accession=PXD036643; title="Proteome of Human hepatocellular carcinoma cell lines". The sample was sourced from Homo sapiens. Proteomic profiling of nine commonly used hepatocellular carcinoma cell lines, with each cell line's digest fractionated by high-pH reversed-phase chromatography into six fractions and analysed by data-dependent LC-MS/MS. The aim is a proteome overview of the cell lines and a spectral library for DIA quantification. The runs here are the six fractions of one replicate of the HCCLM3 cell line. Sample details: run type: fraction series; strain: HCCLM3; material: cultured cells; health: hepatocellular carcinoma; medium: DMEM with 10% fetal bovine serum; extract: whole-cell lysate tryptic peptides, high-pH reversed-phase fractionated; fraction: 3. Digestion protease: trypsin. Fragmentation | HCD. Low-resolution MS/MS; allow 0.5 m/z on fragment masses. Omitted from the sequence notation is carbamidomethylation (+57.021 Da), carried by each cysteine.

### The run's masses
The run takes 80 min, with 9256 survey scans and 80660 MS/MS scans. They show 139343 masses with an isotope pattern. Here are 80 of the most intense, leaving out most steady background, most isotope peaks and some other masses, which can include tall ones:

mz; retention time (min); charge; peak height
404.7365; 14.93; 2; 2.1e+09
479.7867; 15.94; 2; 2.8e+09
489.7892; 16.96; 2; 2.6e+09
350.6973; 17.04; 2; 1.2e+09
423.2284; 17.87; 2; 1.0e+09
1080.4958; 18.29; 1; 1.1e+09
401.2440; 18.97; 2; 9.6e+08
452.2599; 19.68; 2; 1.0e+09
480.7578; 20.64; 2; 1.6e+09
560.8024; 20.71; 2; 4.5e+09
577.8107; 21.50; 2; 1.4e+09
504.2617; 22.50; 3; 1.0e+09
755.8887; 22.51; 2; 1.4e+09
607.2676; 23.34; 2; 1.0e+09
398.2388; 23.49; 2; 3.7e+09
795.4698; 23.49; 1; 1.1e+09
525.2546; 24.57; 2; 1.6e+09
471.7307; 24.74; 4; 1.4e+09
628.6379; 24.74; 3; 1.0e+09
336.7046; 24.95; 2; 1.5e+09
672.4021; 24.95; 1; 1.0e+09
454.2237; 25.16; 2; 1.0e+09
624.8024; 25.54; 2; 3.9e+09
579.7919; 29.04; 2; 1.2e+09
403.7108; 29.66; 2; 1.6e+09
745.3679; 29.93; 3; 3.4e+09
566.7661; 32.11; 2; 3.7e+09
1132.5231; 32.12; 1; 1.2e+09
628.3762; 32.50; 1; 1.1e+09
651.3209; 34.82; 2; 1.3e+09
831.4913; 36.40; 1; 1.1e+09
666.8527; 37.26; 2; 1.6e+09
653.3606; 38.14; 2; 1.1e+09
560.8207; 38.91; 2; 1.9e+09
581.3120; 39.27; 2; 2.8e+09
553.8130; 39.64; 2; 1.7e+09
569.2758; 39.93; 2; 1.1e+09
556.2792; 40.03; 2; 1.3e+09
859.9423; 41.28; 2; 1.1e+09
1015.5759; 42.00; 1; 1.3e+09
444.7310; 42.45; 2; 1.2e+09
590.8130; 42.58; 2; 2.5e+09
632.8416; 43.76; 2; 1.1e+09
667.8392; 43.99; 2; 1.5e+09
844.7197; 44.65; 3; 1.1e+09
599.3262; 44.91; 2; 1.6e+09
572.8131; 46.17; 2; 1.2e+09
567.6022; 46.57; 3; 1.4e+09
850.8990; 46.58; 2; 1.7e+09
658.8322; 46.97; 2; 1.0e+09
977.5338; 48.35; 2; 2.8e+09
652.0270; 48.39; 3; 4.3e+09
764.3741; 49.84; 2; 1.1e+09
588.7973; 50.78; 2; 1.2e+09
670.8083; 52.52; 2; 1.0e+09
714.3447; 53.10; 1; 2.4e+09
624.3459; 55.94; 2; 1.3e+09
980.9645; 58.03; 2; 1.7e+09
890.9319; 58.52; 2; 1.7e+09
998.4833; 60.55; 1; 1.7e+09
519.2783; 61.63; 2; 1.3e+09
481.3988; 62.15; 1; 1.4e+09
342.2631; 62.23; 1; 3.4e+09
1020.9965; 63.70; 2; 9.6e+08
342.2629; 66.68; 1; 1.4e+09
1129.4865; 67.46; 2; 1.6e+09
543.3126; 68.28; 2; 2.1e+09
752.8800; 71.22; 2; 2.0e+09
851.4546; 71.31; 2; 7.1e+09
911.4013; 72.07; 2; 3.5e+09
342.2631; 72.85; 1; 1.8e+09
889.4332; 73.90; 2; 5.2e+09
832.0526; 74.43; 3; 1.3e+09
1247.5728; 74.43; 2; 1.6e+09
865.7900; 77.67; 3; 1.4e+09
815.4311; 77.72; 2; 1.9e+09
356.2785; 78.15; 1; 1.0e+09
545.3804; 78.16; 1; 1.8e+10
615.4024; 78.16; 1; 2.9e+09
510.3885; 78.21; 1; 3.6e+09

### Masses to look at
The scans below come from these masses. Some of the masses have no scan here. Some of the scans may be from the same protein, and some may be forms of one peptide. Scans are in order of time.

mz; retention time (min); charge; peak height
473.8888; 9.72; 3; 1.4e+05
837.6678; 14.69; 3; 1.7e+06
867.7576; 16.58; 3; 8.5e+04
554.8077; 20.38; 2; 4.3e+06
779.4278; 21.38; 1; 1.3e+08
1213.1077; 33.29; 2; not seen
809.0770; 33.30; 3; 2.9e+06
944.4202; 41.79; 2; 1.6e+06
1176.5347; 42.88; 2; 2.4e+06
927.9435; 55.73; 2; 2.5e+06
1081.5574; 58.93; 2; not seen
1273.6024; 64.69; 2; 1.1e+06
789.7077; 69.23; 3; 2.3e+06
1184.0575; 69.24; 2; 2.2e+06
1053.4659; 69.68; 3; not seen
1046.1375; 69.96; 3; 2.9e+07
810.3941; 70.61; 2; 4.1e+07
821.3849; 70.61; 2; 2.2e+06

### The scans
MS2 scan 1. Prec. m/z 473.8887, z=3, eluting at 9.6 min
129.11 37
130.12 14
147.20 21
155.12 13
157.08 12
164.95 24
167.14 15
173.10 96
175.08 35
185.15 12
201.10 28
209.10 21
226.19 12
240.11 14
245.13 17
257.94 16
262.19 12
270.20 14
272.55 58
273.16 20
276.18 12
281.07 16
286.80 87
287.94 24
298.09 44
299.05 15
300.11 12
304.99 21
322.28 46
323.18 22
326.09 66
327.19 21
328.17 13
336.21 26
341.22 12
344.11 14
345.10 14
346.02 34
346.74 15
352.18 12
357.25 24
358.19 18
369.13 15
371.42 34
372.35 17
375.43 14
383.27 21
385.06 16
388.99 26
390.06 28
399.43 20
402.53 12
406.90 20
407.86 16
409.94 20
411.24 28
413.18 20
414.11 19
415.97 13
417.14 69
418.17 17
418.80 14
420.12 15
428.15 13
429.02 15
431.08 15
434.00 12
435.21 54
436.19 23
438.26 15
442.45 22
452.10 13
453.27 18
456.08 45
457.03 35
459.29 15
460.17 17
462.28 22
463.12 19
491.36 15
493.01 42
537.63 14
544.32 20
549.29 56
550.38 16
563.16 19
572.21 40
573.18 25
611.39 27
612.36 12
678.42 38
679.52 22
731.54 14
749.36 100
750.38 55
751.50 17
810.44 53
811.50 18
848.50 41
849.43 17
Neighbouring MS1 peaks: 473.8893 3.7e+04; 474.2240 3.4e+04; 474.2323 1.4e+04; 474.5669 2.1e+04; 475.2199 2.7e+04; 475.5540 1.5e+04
Fragment assignments:
  175.08 y1 +R
  262.19 y2 +S
  462.28 y4 +SL
  549.29 y5 +S
  678.42 y6 +E
  749.36 y7 +A
  848.50 y8 +V
  298.09 b2 +HC
  435.21 b3 +H
  572.21 b4 +H
  286.80 b4 2+
  157.08 y1-H2O
  245.13 y2-NH3
  357.25 y3-H2O
  417.14 b3-H2O
  418.17 b3-H2O isotope
  550.38 y5 isotope
  679.52 y6 isotope
  750.38 y7 isotope
  849.43 y8 isotope
Suggested sequence: HCHHVAESSLSR
Est. probability: 0.99
Alternatives: -
Protein: F-box/LRR-repeat protein 15 (FBXL15, Q9H469)

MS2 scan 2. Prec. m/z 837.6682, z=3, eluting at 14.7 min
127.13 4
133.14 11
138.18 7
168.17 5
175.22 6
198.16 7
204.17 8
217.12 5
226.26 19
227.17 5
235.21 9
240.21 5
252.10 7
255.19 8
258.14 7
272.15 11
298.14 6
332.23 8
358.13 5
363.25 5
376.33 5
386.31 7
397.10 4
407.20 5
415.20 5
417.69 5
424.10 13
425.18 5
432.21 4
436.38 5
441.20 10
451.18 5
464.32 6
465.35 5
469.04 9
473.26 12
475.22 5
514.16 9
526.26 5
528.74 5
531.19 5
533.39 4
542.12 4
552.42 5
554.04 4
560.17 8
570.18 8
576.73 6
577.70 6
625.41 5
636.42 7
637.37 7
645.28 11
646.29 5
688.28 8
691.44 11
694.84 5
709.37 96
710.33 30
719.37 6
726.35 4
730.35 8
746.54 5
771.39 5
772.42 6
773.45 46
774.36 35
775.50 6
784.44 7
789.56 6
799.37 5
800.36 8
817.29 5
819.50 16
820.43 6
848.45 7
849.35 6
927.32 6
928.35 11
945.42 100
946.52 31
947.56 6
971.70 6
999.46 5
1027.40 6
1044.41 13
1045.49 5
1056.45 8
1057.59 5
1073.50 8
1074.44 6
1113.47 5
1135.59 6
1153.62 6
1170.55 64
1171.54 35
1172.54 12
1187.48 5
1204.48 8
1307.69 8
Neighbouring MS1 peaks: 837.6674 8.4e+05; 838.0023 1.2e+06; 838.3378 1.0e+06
Fragment assignments:
  175.22 y1 +R
  272.15 y2 +P
  432.21 y3 +C
  688.28 y5 +QQ
  848.45 y6 +C
  945.42 y7 +P
  1073.50 y8 +Q
  1170.55 y9 +P
  1307.69 y10 +H
  332.23 b3 +CGN
  469.04 b4 +H
  235.21 b4 2+
  570.18 b5 +T
  730.35 b6 +C
  817.29 b7 +S
  1044.41 b9 +QV
  1204.48 b10 +C
  255.19 y2-NH3
  415.20 y3-NH3
  1056.45 y8-NH3
  451.18 b4-H2O
  226.26 b4-H2O 2+
  1027.40 b9-NH3
  133.14 a1
  441.20 a4
  473.26 b8 2+ or y7 2+
  928.35 b8-NH3 or y7-NH3
  946.52 y7 isotope
  1045.49 b9 isotope
  1057.59 y8-NH3 isotope
  1074.44 y8 isotope
  1171.54 y9 isotope
Suggested sequence: CGNHTCSQVCHPQPCQQCPR
Est. probability: 0.99
Alternatives: -
Protein: Transcriptional repressor NF-X1 (NFX1, Q12986)

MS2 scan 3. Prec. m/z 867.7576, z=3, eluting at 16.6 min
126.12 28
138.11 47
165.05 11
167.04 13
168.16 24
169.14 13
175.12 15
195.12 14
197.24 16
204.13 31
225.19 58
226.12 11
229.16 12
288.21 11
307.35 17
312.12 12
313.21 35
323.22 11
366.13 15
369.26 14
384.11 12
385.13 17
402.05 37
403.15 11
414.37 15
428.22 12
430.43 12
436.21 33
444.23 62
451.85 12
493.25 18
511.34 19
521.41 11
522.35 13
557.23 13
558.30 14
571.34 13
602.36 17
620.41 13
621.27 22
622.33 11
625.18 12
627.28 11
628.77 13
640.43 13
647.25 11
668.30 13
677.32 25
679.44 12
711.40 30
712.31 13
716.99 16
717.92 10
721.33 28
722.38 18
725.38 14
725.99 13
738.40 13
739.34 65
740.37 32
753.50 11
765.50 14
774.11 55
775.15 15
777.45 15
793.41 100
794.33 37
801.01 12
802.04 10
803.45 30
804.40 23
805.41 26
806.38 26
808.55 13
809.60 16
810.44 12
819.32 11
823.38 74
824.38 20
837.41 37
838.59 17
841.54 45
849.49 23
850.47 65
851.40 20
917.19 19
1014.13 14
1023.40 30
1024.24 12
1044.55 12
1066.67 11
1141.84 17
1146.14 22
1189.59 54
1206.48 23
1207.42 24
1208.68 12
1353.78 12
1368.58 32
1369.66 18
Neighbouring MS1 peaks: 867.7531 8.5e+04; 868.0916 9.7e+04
Fragment assignments:
  175.12 y1 +R
  711.40 y6
  808.55 y7 +P
  725.38 y13 2+
  774.11 y14 2+ +P
  809.60 y15 2+ +A
  917.19 y17 2+ +NT
  1023.40 y19 2+ +PD
  1066.67 y20 2+ +S
  793.41 y23 3+ +SGT
  225.19 b2 +SH
  312.12 b3 +S
  369.26 b4 +G
  557.23 b6 +TS
  385.13 b8 2+ +PD
  819.32 b17 2+
  1044.55 y9-NH3
  712.31 y6 isotope
Suggested sequence: SHSGTSPDNTAPPPPPPRPQPSHSR
Est. probability: 0.99
Alternatives: -
Protein: RalBP1-associated Eps domain-containing protein 1 (REPS1, Q96D71)

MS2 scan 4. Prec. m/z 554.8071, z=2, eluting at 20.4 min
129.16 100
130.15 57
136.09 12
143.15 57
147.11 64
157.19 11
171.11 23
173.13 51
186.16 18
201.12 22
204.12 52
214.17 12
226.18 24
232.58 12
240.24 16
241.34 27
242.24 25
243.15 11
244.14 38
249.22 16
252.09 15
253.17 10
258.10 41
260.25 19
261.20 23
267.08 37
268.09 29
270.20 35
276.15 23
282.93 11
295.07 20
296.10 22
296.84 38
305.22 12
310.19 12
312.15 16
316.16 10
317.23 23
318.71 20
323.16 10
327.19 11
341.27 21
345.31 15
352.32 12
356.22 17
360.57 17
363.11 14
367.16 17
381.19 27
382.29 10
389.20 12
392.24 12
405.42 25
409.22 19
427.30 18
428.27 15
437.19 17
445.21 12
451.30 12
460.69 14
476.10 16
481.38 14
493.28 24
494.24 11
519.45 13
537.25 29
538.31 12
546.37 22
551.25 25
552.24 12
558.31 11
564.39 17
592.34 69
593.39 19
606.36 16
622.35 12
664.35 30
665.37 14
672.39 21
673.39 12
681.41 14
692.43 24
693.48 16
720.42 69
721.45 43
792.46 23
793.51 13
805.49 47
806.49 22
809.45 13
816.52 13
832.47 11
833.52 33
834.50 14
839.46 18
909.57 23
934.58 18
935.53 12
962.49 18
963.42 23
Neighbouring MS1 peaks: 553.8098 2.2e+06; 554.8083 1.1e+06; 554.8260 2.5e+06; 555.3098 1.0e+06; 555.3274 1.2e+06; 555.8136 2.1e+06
Fragment assignments:
  147.11 y1 +K
  204.12 y2 +G
  317.23 y3 +I
  445.21 y4 +Q
  558.31 y5 +I
  672.39 y6 +N
  809.45 y7 +H
  171.11 b2 +AV
  437.19 b4 +EH
  551.25 b5 +N
  664.35 b6 +I
  962.49 b9 +QIG
  129.16 y1-H2O
  186.16 y2-H2O
  427.30 y4-H2O
  143.15 a2
  409.22 a4
  792.46 b7 or y7-NH3
  665.37 b6 isotope
  673.39 y6 isotope
Suggested sequence: AVEHNIQIGK
Est. probability: 0.99
Alternatives: -
Protein: Serine/threonine-protein kinase SMG1 (SMG1, Q96Q15)

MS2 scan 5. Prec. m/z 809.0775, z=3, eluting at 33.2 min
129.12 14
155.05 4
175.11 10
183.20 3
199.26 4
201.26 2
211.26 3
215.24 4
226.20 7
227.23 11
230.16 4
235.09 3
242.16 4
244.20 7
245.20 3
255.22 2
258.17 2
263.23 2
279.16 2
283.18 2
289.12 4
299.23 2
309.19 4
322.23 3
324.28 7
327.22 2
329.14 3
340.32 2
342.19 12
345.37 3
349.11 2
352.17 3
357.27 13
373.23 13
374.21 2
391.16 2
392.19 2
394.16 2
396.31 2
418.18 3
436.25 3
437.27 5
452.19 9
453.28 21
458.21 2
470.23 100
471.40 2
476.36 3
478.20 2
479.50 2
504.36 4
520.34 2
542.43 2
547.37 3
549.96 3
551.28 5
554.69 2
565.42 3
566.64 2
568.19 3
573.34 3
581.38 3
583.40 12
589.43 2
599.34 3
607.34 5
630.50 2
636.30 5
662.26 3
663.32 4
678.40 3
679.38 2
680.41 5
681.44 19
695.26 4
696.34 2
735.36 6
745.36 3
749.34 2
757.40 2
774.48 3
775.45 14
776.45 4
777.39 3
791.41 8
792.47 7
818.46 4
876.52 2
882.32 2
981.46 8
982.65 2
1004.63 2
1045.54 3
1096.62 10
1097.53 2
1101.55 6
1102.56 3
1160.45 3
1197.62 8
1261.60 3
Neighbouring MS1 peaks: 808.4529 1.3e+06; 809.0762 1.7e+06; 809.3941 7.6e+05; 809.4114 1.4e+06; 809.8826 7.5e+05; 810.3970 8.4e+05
Fragment assignments:
  520.34 y6
  607.34 y7 +S
  876.52 y10 +TPA
  1004.63 y12 +GA
  1101.55 y13 +P
  551.28 y13 2+
  342.19 b3 +ELV
  470.23 b4 +K
  599.34 b5 +E
  1096.62 b24 2+
  129.12 y1-H2O
  452.19 b4-H2O
  453.28 b4-NH3
  791.41 b7-H2O
  775.45 y9 or b16 2+
  471.40 b4 isotope
  1102.56 y13 isotope
Suggested sequence: ELVKEPLSNDGAAPGATPASGSAASK
Est. probability: 0.90
Alternatives: -
Protein: Vacuolar protein sorting-associated protein 11 homolog (VPS11, Q9H270)

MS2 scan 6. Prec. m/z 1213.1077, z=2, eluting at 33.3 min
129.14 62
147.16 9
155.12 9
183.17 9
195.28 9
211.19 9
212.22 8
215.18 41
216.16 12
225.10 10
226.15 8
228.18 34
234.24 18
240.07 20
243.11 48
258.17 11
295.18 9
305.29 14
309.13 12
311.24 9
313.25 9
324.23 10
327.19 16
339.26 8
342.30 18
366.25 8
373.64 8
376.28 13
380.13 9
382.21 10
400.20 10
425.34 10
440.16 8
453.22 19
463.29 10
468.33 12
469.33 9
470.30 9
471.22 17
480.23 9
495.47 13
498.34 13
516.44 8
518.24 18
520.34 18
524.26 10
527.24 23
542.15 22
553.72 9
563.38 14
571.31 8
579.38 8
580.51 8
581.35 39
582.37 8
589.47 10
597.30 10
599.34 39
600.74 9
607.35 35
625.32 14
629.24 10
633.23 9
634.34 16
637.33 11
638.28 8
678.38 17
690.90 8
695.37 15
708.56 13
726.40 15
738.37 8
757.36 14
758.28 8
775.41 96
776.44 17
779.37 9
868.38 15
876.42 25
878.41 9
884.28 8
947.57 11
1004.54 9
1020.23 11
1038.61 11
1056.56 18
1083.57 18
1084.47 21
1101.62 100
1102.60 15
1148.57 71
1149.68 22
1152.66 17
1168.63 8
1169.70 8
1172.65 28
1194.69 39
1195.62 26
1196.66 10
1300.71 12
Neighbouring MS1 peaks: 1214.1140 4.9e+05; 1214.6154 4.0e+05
Same neutral mass as scan 5, at another charge and at about the same time. Recurring here: scan 5's b3, b4, b5, y6, y7, y10, y12 and y13.
Fragment assignments:
  147.16 y1 +K
  234.24 y2 +S
  305.29 y3 +A
  376.28 y4 +A
  463.29 y5 +S
  520.34 y6 +G
  607.35 y7 +S
  775.41 y9 +PA
  876.42 y10 +T
  947.57 y11 +A
  1004.54 y12 +G
  1101.62 y13 +P
  1172.65 y14 +A
  1300.71 y16 +GA
  708.56 y17 2+ +D
  1148.57 y25 2+
  243.11 b2 +EL
  342.30 b3 +V
  470.30 b4 +K
  599.34 b5 +E
  129.14 y1-H2O
  225.10 b2-H2O
  324.23 b3-H2O
  453.22 b4-NH3
  581.35 b5-H2O
  215.18 a2
  571.31 a5
  678.38 y8 or b6-H2O
  776.44 y9 isotope
  1102.60 y13 isotope
Suggested sequence: ELVKEPLSNDGAAPGATPASGSAASK
Est. probability: 0.99
Alternatives: -
Protein: Vacuolar protein sorting-associated protein 11 homolog (VPS11, Q9H270)

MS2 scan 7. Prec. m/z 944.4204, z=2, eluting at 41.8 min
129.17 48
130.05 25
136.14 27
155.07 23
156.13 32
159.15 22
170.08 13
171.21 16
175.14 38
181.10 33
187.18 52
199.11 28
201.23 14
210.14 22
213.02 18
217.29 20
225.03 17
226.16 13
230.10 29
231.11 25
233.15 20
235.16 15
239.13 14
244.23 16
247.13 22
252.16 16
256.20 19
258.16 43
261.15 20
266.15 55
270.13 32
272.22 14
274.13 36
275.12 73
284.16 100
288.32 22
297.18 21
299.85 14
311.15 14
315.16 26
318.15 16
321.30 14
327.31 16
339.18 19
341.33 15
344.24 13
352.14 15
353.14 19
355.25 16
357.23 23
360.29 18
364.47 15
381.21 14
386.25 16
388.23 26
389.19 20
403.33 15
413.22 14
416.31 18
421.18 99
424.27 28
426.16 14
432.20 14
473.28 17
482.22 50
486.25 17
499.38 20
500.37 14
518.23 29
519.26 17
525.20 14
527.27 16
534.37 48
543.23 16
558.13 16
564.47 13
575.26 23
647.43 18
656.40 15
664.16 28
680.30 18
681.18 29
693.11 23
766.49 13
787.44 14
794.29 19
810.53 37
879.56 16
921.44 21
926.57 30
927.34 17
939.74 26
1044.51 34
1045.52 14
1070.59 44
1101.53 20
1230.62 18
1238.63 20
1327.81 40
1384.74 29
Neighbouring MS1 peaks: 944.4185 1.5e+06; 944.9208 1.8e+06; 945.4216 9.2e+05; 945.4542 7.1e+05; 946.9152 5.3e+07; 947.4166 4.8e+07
Fragment assignments:
  284.16 y2 +HK
  421.18 y3 +H
  534.37 y4 +L
  647.43 y5 +L
  810.53 y6 +Y
  1070.59 y8 +ME
  1230.62 y9 +C
  1327.81 y10 +P
  1384.74 y11 +G
  693.11 y11 2+
  274.13 b3 +ESG
  129.17 y1-H2O
  266.15 y2-H2O
  199.11 b2-H2O
  256.20 b3-H2O
  486.25 b5-H2O
  543.23 b6-H2O
  403.33 b4 or y3-H2O
  136.14 imm. Y
Suggested sequence: ESGETGPCMEYLLHHK
Est. probability: 0.99
Alternatives: -
Protein: FHF complex subunit HOOK interacting protein 2A (FHIP2A, Q5W0V3)

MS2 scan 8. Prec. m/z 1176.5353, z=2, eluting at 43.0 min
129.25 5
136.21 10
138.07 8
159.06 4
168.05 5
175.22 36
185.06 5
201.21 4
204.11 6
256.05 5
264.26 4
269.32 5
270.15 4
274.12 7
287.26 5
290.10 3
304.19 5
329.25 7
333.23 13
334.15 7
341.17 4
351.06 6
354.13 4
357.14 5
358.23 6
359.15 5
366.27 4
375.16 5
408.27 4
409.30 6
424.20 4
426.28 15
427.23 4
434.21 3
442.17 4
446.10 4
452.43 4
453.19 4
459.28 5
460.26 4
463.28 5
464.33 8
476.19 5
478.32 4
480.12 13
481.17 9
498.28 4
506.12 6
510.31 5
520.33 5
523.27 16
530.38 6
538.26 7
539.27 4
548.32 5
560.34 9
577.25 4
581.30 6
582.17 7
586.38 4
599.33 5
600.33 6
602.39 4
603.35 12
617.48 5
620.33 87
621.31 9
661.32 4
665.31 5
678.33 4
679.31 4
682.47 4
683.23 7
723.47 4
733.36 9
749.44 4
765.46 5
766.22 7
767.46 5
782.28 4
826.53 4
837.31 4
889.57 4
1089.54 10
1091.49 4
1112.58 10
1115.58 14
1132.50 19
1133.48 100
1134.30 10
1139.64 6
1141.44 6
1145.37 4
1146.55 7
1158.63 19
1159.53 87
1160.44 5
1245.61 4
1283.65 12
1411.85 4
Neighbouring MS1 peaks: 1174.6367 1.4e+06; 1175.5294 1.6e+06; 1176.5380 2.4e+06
Fragment assignments:
  175.22 y1 +R
  329.25 y3 +PG
  426.28 y4 +P
  523.27 y5 +P
  620.33 y6 +P
  733.36 y7 +I
  889.57 y9 +GV
  1139.64 y11 +YS
  1283.65 y13 +GS
  159.06 b2 +AS
  602.39 y6-H2O
  603.35 y6-NH3
  304.19 b3-H2O
  1132.50 y22-H2O 2+ or y22-NH3 2+
  136.21 imm. Y
  427.23 y4 isotope
  621.31 y6 isotope
Suggested sequence: ASYSSDSENQGSYSGVIPPPPGR
Est. probability: 0.99
Alternatives: -
Protein: RalBP1-associated Eps domain-containing protein 1 (REPS1, Q96D71)

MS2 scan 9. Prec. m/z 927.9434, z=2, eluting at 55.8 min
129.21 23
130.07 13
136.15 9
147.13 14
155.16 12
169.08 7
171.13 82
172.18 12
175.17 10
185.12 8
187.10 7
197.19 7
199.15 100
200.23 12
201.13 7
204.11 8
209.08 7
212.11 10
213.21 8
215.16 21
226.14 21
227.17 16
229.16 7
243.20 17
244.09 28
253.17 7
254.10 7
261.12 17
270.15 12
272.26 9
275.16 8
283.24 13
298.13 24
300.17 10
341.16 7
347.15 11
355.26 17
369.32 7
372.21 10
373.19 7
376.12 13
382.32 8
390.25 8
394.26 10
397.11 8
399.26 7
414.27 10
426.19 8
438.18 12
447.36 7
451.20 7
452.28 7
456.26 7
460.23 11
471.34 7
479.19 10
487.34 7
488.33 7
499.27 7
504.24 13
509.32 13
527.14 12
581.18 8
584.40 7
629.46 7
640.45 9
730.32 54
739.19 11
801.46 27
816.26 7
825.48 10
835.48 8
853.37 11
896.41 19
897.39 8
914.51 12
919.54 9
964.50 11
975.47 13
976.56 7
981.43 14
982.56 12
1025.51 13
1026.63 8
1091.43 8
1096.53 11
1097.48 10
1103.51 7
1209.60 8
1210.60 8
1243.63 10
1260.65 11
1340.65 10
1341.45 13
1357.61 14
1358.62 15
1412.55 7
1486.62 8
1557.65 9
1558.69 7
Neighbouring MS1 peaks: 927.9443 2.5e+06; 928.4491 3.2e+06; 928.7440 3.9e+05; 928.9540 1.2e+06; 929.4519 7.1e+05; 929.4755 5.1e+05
Fragment assignments:
  147.13 y1 +K
  261.12 y2 +N
  390.25 y3 +E
  504.24 y4 +N
  981.43 y8
  1096.53 y9 +D
  1243.63 y10 +F
  1357.61 y11 +N
  1486.62 y12 +E
  1557.65 y13 +A
  199.15 b2 +VV
  298.13 b3 +V
  369.32 b4 +A
  1025.51 b9
  243.20 y2-H2O
  244.09 y2-NH3
  372.21 y3-H2O
  487.34 y4-NH3
  171.13 a2
  270.15 a3
  341.16 a4
  584.40 a6
  1209.60 a11
  1026.63 b9 isotope
  1097.48 y9 isotope
  1358.62 y11 isotope
  1558.69 y13 isotope
Suggested sequence: VVVAENFDEIVNNENK and a sodium ion in place of a proton (+21.982 Da), position not fixed by the fragments
Est. probability: 0.90
Alternatives: -
Protein: Protein disulfide-isomerase A3 (PDIA3, P30101)

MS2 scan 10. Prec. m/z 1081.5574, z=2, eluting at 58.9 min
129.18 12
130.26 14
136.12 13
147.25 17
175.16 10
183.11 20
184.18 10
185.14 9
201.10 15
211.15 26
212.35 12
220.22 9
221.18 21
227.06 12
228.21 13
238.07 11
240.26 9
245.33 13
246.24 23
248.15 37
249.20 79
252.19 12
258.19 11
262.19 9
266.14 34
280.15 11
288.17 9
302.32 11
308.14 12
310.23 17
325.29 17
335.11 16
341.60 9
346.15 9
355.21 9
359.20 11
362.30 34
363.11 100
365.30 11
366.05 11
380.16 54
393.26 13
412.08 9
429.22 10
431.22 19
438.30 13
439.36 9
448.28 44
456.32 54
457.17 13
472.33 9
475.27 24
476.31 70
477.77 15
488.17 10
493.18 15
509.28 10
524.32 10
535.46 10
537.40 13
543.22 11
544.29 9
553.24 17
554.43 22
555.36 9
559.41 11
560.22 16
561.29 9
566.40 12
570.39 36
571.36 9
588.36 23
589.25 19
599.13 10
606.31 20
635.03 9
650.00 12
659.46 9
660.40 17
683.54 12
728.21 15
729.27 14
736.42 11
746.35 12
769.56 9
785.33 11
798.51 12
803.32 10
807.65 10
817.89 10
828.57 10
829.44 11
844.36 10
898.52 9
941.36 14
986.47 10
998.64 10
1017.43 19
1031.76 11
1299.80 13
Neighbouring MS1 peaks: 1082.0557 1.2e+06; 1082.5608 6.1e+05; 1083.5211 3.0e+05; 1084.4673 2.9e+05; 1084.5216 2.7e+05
Fragment assignments:
  147.25 y1 +K
  246.24 y2 +V
  359.20 y3 +L
  456.32 y4 +P
  570.39 y5 +N
  683.54 y6 +I
  998.64 y9 +EEG
  1299.80 y12 +GED
  266.14 b2 +QH
  380.16 b3 +N
  493.18 b4 +I
  606.31 b5 +L
  228.21 y2-H2O
  438.30 y4-H2O
  248.15 b2-H2O
  249.20 b2-NH3
  363.11 b3-NH3
  475.27 b4-H2O
  476.31 b4-NH3
  588.36 b5-H2O
  659.46 b6-H2O
  660.40 b6-NH3
  746.35 b7-H2O
  238.07 a2
  736.42 a7
  457.17 y4 isotope
  571.36 y5 isotope
Suggested sequence: QHNILASVGEDEEGINPLVK
Est. probability: 0.99
Alternatives: -
Protein: Vacuolar protein sorting-associated protein 11 homolog (VPS11, Q9H270)

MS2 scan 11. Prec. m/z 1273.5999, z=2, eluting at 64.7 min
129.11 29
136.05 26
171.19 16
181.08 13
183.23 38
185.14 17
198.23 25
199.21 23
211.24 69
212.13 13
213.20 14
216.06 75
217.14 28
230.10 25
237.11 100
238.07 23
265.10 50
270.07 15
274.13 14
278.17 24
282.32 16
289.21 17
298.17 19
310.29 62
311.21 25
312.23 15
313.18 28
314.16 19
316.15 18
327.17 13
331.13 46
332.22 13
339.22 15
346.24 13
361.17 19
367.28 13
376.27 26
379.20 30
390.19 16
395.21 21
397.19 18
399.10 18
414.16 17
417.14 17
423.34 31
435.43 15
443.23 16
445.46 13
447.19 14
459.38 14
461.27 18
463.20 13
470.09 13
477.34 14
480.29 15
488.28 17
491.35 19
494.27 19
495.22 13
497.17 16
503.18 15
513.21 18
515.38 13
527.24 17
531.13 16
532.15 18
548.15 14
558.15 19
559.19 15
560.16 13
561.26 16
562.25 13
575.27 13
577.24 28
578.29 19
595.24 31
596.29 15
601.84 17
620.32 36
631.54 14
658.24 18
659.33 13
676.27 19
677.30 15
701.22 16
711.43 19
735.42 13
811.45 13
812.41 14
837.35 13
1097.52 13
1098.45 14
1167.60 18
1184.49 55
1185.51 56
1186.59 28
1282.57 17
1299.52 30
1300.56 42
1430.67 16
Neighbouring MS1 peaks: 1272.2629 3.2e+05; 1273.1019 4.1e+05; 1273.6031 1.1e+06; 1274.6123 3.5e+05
Fragment assignments:
  376.27 y3 +TKK
  491.35 y4 +D
  620.32 y5 +E
  735.42 y6 +D
  1097.52 y9 +FNT
  1184.49 y10 +S
  1299.52 y11 +N(deam)
  1430.67 y12 +M
  265.10 b2 +TY
  379.20 b3 +N
  480.29 b4 +T
  595.24 b5 +D
  129.11 y1-H2O
  1282.57 y11-NH3
  361.17 b3-H2O
  463.20 b4-NH3
  577.24 b5-H2O
  676.27 b6-H2O
  237.11 a2
  136.05 imm. Y
  596.29 b5 isotope
Suggested sequence: TYNTDVPLVLMN(deam)SFNTDEDTKK
Est. probability: 0.80
Alternatives: TYNTDVPLVLMNSFN(deam)TDEDTKK - 0.10
These differ only in where the modification sits.
Protein: UTP--glucose-1-phosphate uridylyltransferase (UGP2, Q16851)

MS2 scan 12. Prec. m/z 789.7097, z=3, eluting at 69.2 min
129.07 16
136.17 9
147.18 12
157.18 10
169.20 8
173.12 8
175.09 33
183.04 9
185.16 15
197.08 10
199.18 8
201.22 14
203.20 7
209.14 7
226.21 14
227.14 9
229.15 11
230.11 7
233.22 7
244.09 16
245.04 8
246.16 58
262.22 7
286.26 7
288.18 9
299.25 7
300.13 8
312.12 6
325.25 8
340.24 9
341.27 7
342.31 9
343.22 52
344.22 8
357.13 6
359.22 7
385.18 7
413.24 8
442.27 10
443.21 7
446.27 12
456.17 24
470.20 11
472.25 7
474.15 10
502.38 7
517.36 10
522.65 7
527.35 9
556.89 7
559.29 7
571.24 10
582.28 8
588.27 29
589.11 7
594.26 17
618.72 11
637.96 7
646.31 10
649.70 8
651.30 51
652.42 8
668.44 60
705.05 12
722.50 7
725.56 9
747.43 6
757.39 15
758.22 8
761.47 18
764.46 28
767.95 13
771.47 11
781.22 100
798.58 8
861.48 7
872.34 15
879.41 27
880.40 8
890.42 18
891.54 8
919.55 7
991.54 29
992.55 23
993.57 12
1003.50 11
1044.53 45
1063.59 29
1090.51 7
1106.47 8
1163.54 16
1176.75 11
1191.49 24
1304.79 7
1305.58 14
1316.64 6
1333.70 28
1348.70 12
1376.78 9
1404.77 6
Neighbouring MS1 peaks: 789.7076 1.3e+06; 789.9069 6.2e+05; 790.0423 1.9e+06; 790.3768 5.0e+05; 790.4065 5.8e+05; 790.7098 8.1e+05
Fragment assignments:
  175.09 y1 +R
  288.18 y2 +L
  359.22 y3 +A
  446.27 y4 +S
  517.36 y5 +A
  646.31 y6 +E
  761.47 y7 +D
  890.42 y8 +E
  1003.50 y9 +L
  502.38 y9 2+
  1163.54 y10 +C
  582.28 y10 2+
  1348.70 y13 +GGA
  185.16 b2 +LA
  861.48 b17 2+
  157.18 a2
  651.30 a6
  991.54 a10
  136.17 imm. Y
  891.54 y8 isotope
Suggested sequence: LAYTDDLGAVGGACLEDEASALR
Est. probability: 0.90
Alternatives: -
Protein: WD repeat domain phosphoinositide-interacting protein 2 (WIPI2, Q9Y4P8)

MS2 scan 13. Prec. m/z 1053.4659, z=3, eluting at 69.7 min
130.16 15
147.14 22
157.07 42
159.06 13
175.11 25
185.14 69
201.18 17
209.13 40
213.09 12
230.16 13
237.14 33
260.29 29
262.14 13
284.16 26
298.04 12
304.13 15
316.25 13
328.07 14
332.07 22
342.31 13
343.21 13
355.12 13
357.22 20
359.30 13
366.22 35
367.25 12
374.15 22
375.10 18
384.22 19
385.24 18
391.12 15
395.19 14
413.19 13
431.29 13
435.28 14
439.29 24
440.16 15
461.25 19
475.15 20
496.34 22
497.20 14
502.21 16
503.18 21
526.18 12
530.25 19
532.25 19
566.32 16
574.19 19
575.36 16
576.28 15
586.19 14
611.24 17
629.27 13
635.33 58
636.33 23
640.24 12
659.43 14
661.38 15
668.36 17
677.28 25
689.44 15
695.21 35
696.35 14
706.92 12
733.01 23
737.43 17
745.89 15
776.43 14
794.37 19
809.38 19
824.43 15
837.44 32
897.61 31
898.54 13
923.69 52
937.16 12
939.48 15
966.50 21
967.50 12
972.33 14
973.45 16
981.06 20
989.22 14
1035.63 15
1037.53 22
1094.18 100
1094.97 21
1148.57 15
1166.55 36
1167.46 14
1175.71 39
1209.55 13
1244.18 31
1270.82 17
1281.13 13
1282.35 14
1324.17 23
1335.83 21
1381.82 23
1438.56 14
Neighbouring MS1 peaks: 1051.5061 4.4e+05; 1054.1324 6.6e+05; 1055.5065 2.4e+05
Fragment assignments:
  175.11 y1 +R
  635.33 y5
  837.44 y7 +SD
  966.50 y8 +E
  1037.53 y9 +A
  1166.55 y10 +E
  923.69 y16 2+
  981.06 y17 2+ +D
  1094.18 y19 2+ +PE
  1175.71 y20 2+ +Y
  1244.18 y21 2+ +H
  1324.17 y22 2+ +C
  1381.82 y23 2+ +D
  1438.56 y24 2+ +L
  185.14 b2 +AL
  284.16 b3 +V
  939.48 b16 2+
  357.22 y3-H2O
  1148.57 y10-H2O
  157.07 y1-H2O or a2
  809.38 b7 or y14 2+
  636.33 y5 isotope
  967.50 y8 isotope
  1167.46 y10 isotope
Suggested sequence: ALVLDCHYPEDEVGQEDEAESDIFSIR, carrying a sodium ion in place of a proton (+21.982 Da) at an undetermined site
Est. probability: 0.90
Alternatives: -
Protein: Complement component 1 Q subcomponent-binding protein, mitochondrial (C1QBP, Q07021)

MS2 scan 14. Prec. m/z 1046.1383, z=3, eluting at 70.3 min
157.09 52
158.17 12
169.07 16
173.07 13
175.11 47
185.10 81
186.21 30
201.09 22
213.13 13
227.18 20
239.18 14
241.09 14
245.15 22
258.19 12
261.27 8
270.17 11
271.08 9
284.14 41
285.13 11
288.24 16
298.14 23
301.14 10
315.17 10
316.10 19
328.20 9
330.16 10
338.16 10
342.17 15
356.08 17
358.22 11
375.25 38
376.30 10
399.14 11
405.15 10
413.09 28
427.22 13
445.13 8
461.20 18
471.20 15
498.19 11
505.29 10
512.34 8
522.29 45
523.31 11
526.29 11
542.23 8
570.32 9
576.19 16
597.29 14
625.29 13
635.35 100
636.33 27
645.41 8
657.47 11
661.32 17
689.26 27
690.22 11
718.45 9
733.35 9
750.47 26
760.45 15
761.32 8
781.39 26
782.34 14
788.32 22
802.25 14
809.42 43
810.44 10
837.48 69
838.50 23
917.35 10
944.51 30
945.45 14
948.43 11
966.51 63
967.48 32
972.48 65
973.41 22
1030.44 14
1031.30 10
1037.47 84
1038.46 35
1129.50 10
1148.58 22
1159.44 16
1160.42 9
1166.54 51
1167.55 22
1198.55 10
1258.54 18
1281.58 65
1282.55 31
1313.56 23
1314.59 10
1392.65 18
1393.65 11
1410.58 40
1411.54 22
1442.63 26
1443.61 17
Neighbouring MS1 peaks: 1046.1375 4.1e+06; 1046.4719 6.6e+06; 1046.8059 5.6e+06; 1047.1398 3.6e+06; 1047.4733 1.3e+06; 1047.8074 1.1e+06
Relative to scan 13, this peptide measures about 21.98 Da lighter. The peaks in common include that scan's b2, b3, y1, y5, y7, y8, y9 and y10.
Fragment assignments:
  175.11 y1 +R
  288.24 y2 +I
  375.25 y3 +S
  522.29 y4 +F
  635.35 y5 +I
  750.47 y6 +D
  837.48 y7 +S
  966.51 y8 +E
  1037.47 y9 +A
  1166.54 y10 +E
  1281.58 y11 +D
  1410.58 y12 +E
  185.10 b2 +AL
  284.14 b3 +V
  512.34 b5 +LD
  809.42 b7 +CH
  405.15 b7 2+
  972.48 b8 +Y
  1198.55 b10 +PE
  1313.56 b11 +D
  657.47 b11 2+
  1442.63 b12 +E
  270.17 y2-H2O
  358.22 y3-NH3
  505.29 y4-NH3
  733.35 y6-NH3
  948.43 y8-H2O
  1148.58 y10-H2O
  1392.65 y12-H2O
  781.39 a7
  157.09 a2 or y1-H2O
  376.30 y3 isotope
  523.31 y4 isotope
  636.33 y5 isotope
  810.44 b7 isotope
  838.50 y7 isotope
  967.48 y8 isotope
  973.41 b8 isotope
  1038.46 y9 isotope
  1167.55 y10 isotope
  1282.55 y11 isotope
  1314.59 b11 isotope
  1411.54 y12 isotope
  1443.61 b12 isotope
Suggested sequence: ALVLDCHYPEDEVGQEDEAESDIFSIR
Est. probability: 0.99
Alternatives: -
Protein: Complement component 1 Q subcomponent-binding protein, mitochondrial (C1QBP, Q07021)

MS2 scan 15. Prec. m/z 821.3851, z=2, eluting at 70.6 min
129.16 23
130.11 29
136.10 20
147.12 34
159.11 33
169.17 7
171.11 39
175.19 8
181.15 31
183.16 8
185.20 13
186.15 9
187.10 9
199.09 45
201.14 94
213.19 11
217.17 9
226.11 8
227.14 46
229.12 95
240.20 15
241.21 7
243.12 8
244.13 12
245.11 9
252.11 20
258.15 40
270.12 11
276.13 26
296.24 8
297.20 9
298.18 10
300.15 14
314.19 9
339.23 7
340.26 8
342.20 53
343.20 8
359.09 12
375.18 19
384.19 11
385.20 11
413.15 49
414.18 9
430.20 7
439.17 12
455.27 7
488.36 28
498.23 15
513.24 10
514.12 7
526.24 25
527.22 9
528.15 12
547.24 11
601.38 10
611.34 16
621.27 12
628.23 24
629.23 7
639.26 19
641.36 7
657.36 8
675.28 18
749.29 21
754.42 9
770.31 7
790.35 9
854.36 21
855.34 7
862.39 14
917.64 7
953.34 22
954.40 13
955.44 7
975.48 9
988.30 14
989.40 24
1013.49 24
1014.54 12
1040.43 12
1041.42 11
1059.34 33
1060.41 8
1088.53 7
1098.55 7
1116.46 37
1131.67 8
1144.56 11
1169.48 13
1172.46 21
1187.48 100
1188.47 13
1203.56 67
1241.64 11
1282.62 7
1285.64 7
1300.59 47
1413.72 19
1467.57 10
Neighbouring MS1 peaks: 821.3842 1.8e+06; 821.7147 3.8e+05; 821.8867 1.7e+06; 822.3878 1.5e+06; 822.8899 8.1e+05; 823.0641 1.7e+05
Fragment assignments:
  147.12 y1 +K
  276.13 y2 +E
  439.17 y3 +Y
  790.35 y6 +D(na)VD
  953.34 y7 +Y
  1116.46 y8 +Y
  1187.48 y9 +A
  1300.59 y10 +I
  1413.72 y11 +L
  229.12 b2 +DL
  342.20 b3 +L
  455.27 b4 +I
  526.24 b5 +A
  989.40 b8 +YYD(na)
  1088.53 b9 +V
  1203.56 b10 +D
  129.16 y1-H2O
  130.11 y1-NH3
  258.15 y2-H2O
  1098.55 y8-H2O
  1169.48 y9-H2O
  1282.62 y10-H2O
  201.14 a2
  314.19 a3
  498.23 a5
  136.10 imm. Y
  527.22 b5 isotope
  954.40 y7 isotope
  1188.47 y9 isotope
Suggested sequence: DLLIAYYDVDYEK with a sodium ion in place of a proton (+21.982 Da); the site is not settled
Est. probability: 0.90
Alternatives: -
Protein: Protein disulfide-isomerase A3 (PDIA3, P30101)

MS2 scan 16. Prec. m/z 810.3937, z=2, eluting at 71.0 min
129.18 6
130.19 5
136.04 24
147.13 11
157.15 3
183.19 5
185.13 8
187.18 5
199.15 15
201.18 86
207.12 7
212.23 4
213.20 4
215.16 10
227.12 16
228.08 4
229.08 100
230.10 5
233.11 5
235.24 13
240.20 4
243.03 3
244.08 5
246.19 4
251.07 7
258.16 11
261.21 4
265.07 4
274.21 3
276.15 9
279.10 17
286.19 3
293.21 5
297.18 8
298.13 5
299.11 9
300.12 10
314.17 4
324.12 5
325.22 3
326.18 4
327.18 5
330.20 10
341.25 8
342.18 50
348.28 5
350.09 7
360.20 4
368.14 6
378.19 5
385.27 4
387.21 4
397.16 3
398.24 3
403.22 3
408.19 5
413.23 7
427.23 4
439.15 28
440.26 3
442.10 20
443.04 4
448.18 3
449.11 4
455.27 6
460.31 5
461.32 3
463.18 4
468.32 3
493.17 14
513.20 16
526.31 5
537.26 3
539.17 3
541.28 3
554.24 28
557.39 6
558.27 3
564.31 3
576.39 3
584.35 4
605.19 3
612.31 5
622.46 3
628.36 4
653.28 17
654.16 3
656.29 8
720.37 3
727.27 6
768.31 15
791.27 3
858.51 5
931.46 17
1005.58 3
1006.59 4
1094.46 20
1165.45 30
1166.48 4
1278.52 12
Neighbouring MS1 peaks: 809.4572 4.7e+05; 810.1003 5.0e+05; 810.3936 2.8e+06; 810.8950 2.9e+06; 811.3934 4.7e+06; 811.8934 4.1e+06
Relative to scan 15, this peptide measures about 21.98 Da lighter. The peaks in common include scan 15's b2, b3, b4, b5, y1, y2 and y3. Shifted by that mass: scan 15's y6 to 768.31, y7 to 931.46, y8 to 1094.46, y9 to 1165.45, y10 to 1278.52.
Fragment assignments:
  147.13 y1 +K
  276.15 y2 +E
  439.15 y3 +Y
  554.24 y4 +D
  653.28 y5 +V
  768.31 y6 +D
  931.46 y7 +Y
  1094.46 y8 +Y
  1165.45 y9 +A
  1278.52 y10 +I
  229.08 b2 +DL
  342.18 b3 +L
  455.27 b4 +I
  526.31 b5 +A
  258.16 y2-H2O
  537.26 y4-NH3
  324.12 b3-H2O
  201.18 a2
  314.17 a3
  427.23 a4
  136.04 imm. Y
  440.26 y3 isotope
  654.16 y5 isotope
  1166.48 y9 isotope
Suggested sequence: DLLIAYYDVDYEK
Est. probability: 0.99
Alternatives: -
Protein: Protein disulfide-isomerase A3 (PDIA3, P30101)

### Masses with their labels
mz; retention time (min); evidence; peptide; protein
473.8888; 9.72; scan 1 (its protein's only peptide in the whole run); HCHHVAESSLSR; FBXL15 (rests on one peptide)
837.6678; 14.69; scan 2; CGNHTCSQVCHPQPCQQCPR; NFX1
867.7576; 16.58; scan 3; SHSGTSPDNTAPPPPPPRPQPSHSR; REPS1
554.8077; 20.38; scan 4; AVEHNIQIGK; SMG1
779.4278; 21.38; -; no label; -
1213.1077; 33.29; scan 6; ELVKEPLSNDGAAPGATPASGSAASK; VPS11
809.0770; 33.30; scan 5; ELVKEPLSNDGAAPGATPASGSAASK; VPS11
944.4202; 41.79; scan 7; ESGETGPCMEYLLHHK; FHIP2A
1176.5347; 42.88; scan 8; ASYSSDSENQGSYSGVIPPPPGR; REPS1
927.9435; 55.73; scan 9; VVVAENFDEIVNNENK and a sodium ion in place of a proton (+21.982 Da), position not fixed by the fragments; PDIA3
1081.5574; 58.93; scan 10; QHNILASVGEDEEGINPLVK; VPS11
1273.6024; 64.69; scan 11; TYNTDVPLVLMN(deam)SFNTDEDTKK (site uncertain); UGP2
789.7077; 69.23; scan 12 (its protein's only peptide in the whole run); LAYTDDLGAVGGACLEDEASALR; WIPI2 (rests on one peptide)
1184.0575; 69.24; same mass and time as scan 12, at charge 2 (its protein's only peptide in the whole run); LAYTDDLGAVGGACLEDEASALR; WIPI2 (rests on one peptide)
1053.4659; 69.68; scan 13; ALVLDCHYPEDEVGQEDEAESDIFSIR + a sodium ion in place of a proton (+21.982 Da) (site open); C1QBP
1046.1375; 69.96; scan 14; ALVLDCHYPEDEVGQEDEAESDIFSIR; C1QBP
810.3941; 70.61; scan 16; DLLIAYYDVDYEK; PDIA3
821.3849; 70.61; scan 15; DLLIAYYDVDYEK and a sodium ion in place of a proton (+21.982 Da), position not fixed by the fragments; PDIA3

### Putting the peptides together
- Scans 3 and 8: 2 peptides of RalBP1-associated Eps domain-containing protein 1 (REPS1, Q96D71). These scans cover residues 114-136 and 535-559 of its 796 residues.
- Scans 5, 6 and 10: 2 peptides of Vacuolar protein sorting-associated protein 11 homolog (VPS11, Q9H270). These scans cover residues 16-41 and 95-114 of its 941 residues.
- Scans 9, 15 and 16: 2 peptides of Protein disulfide-isomerase A3 (PDIA3, P30101). These scans cover residues 259-271 and 380-395 of its 505 residues.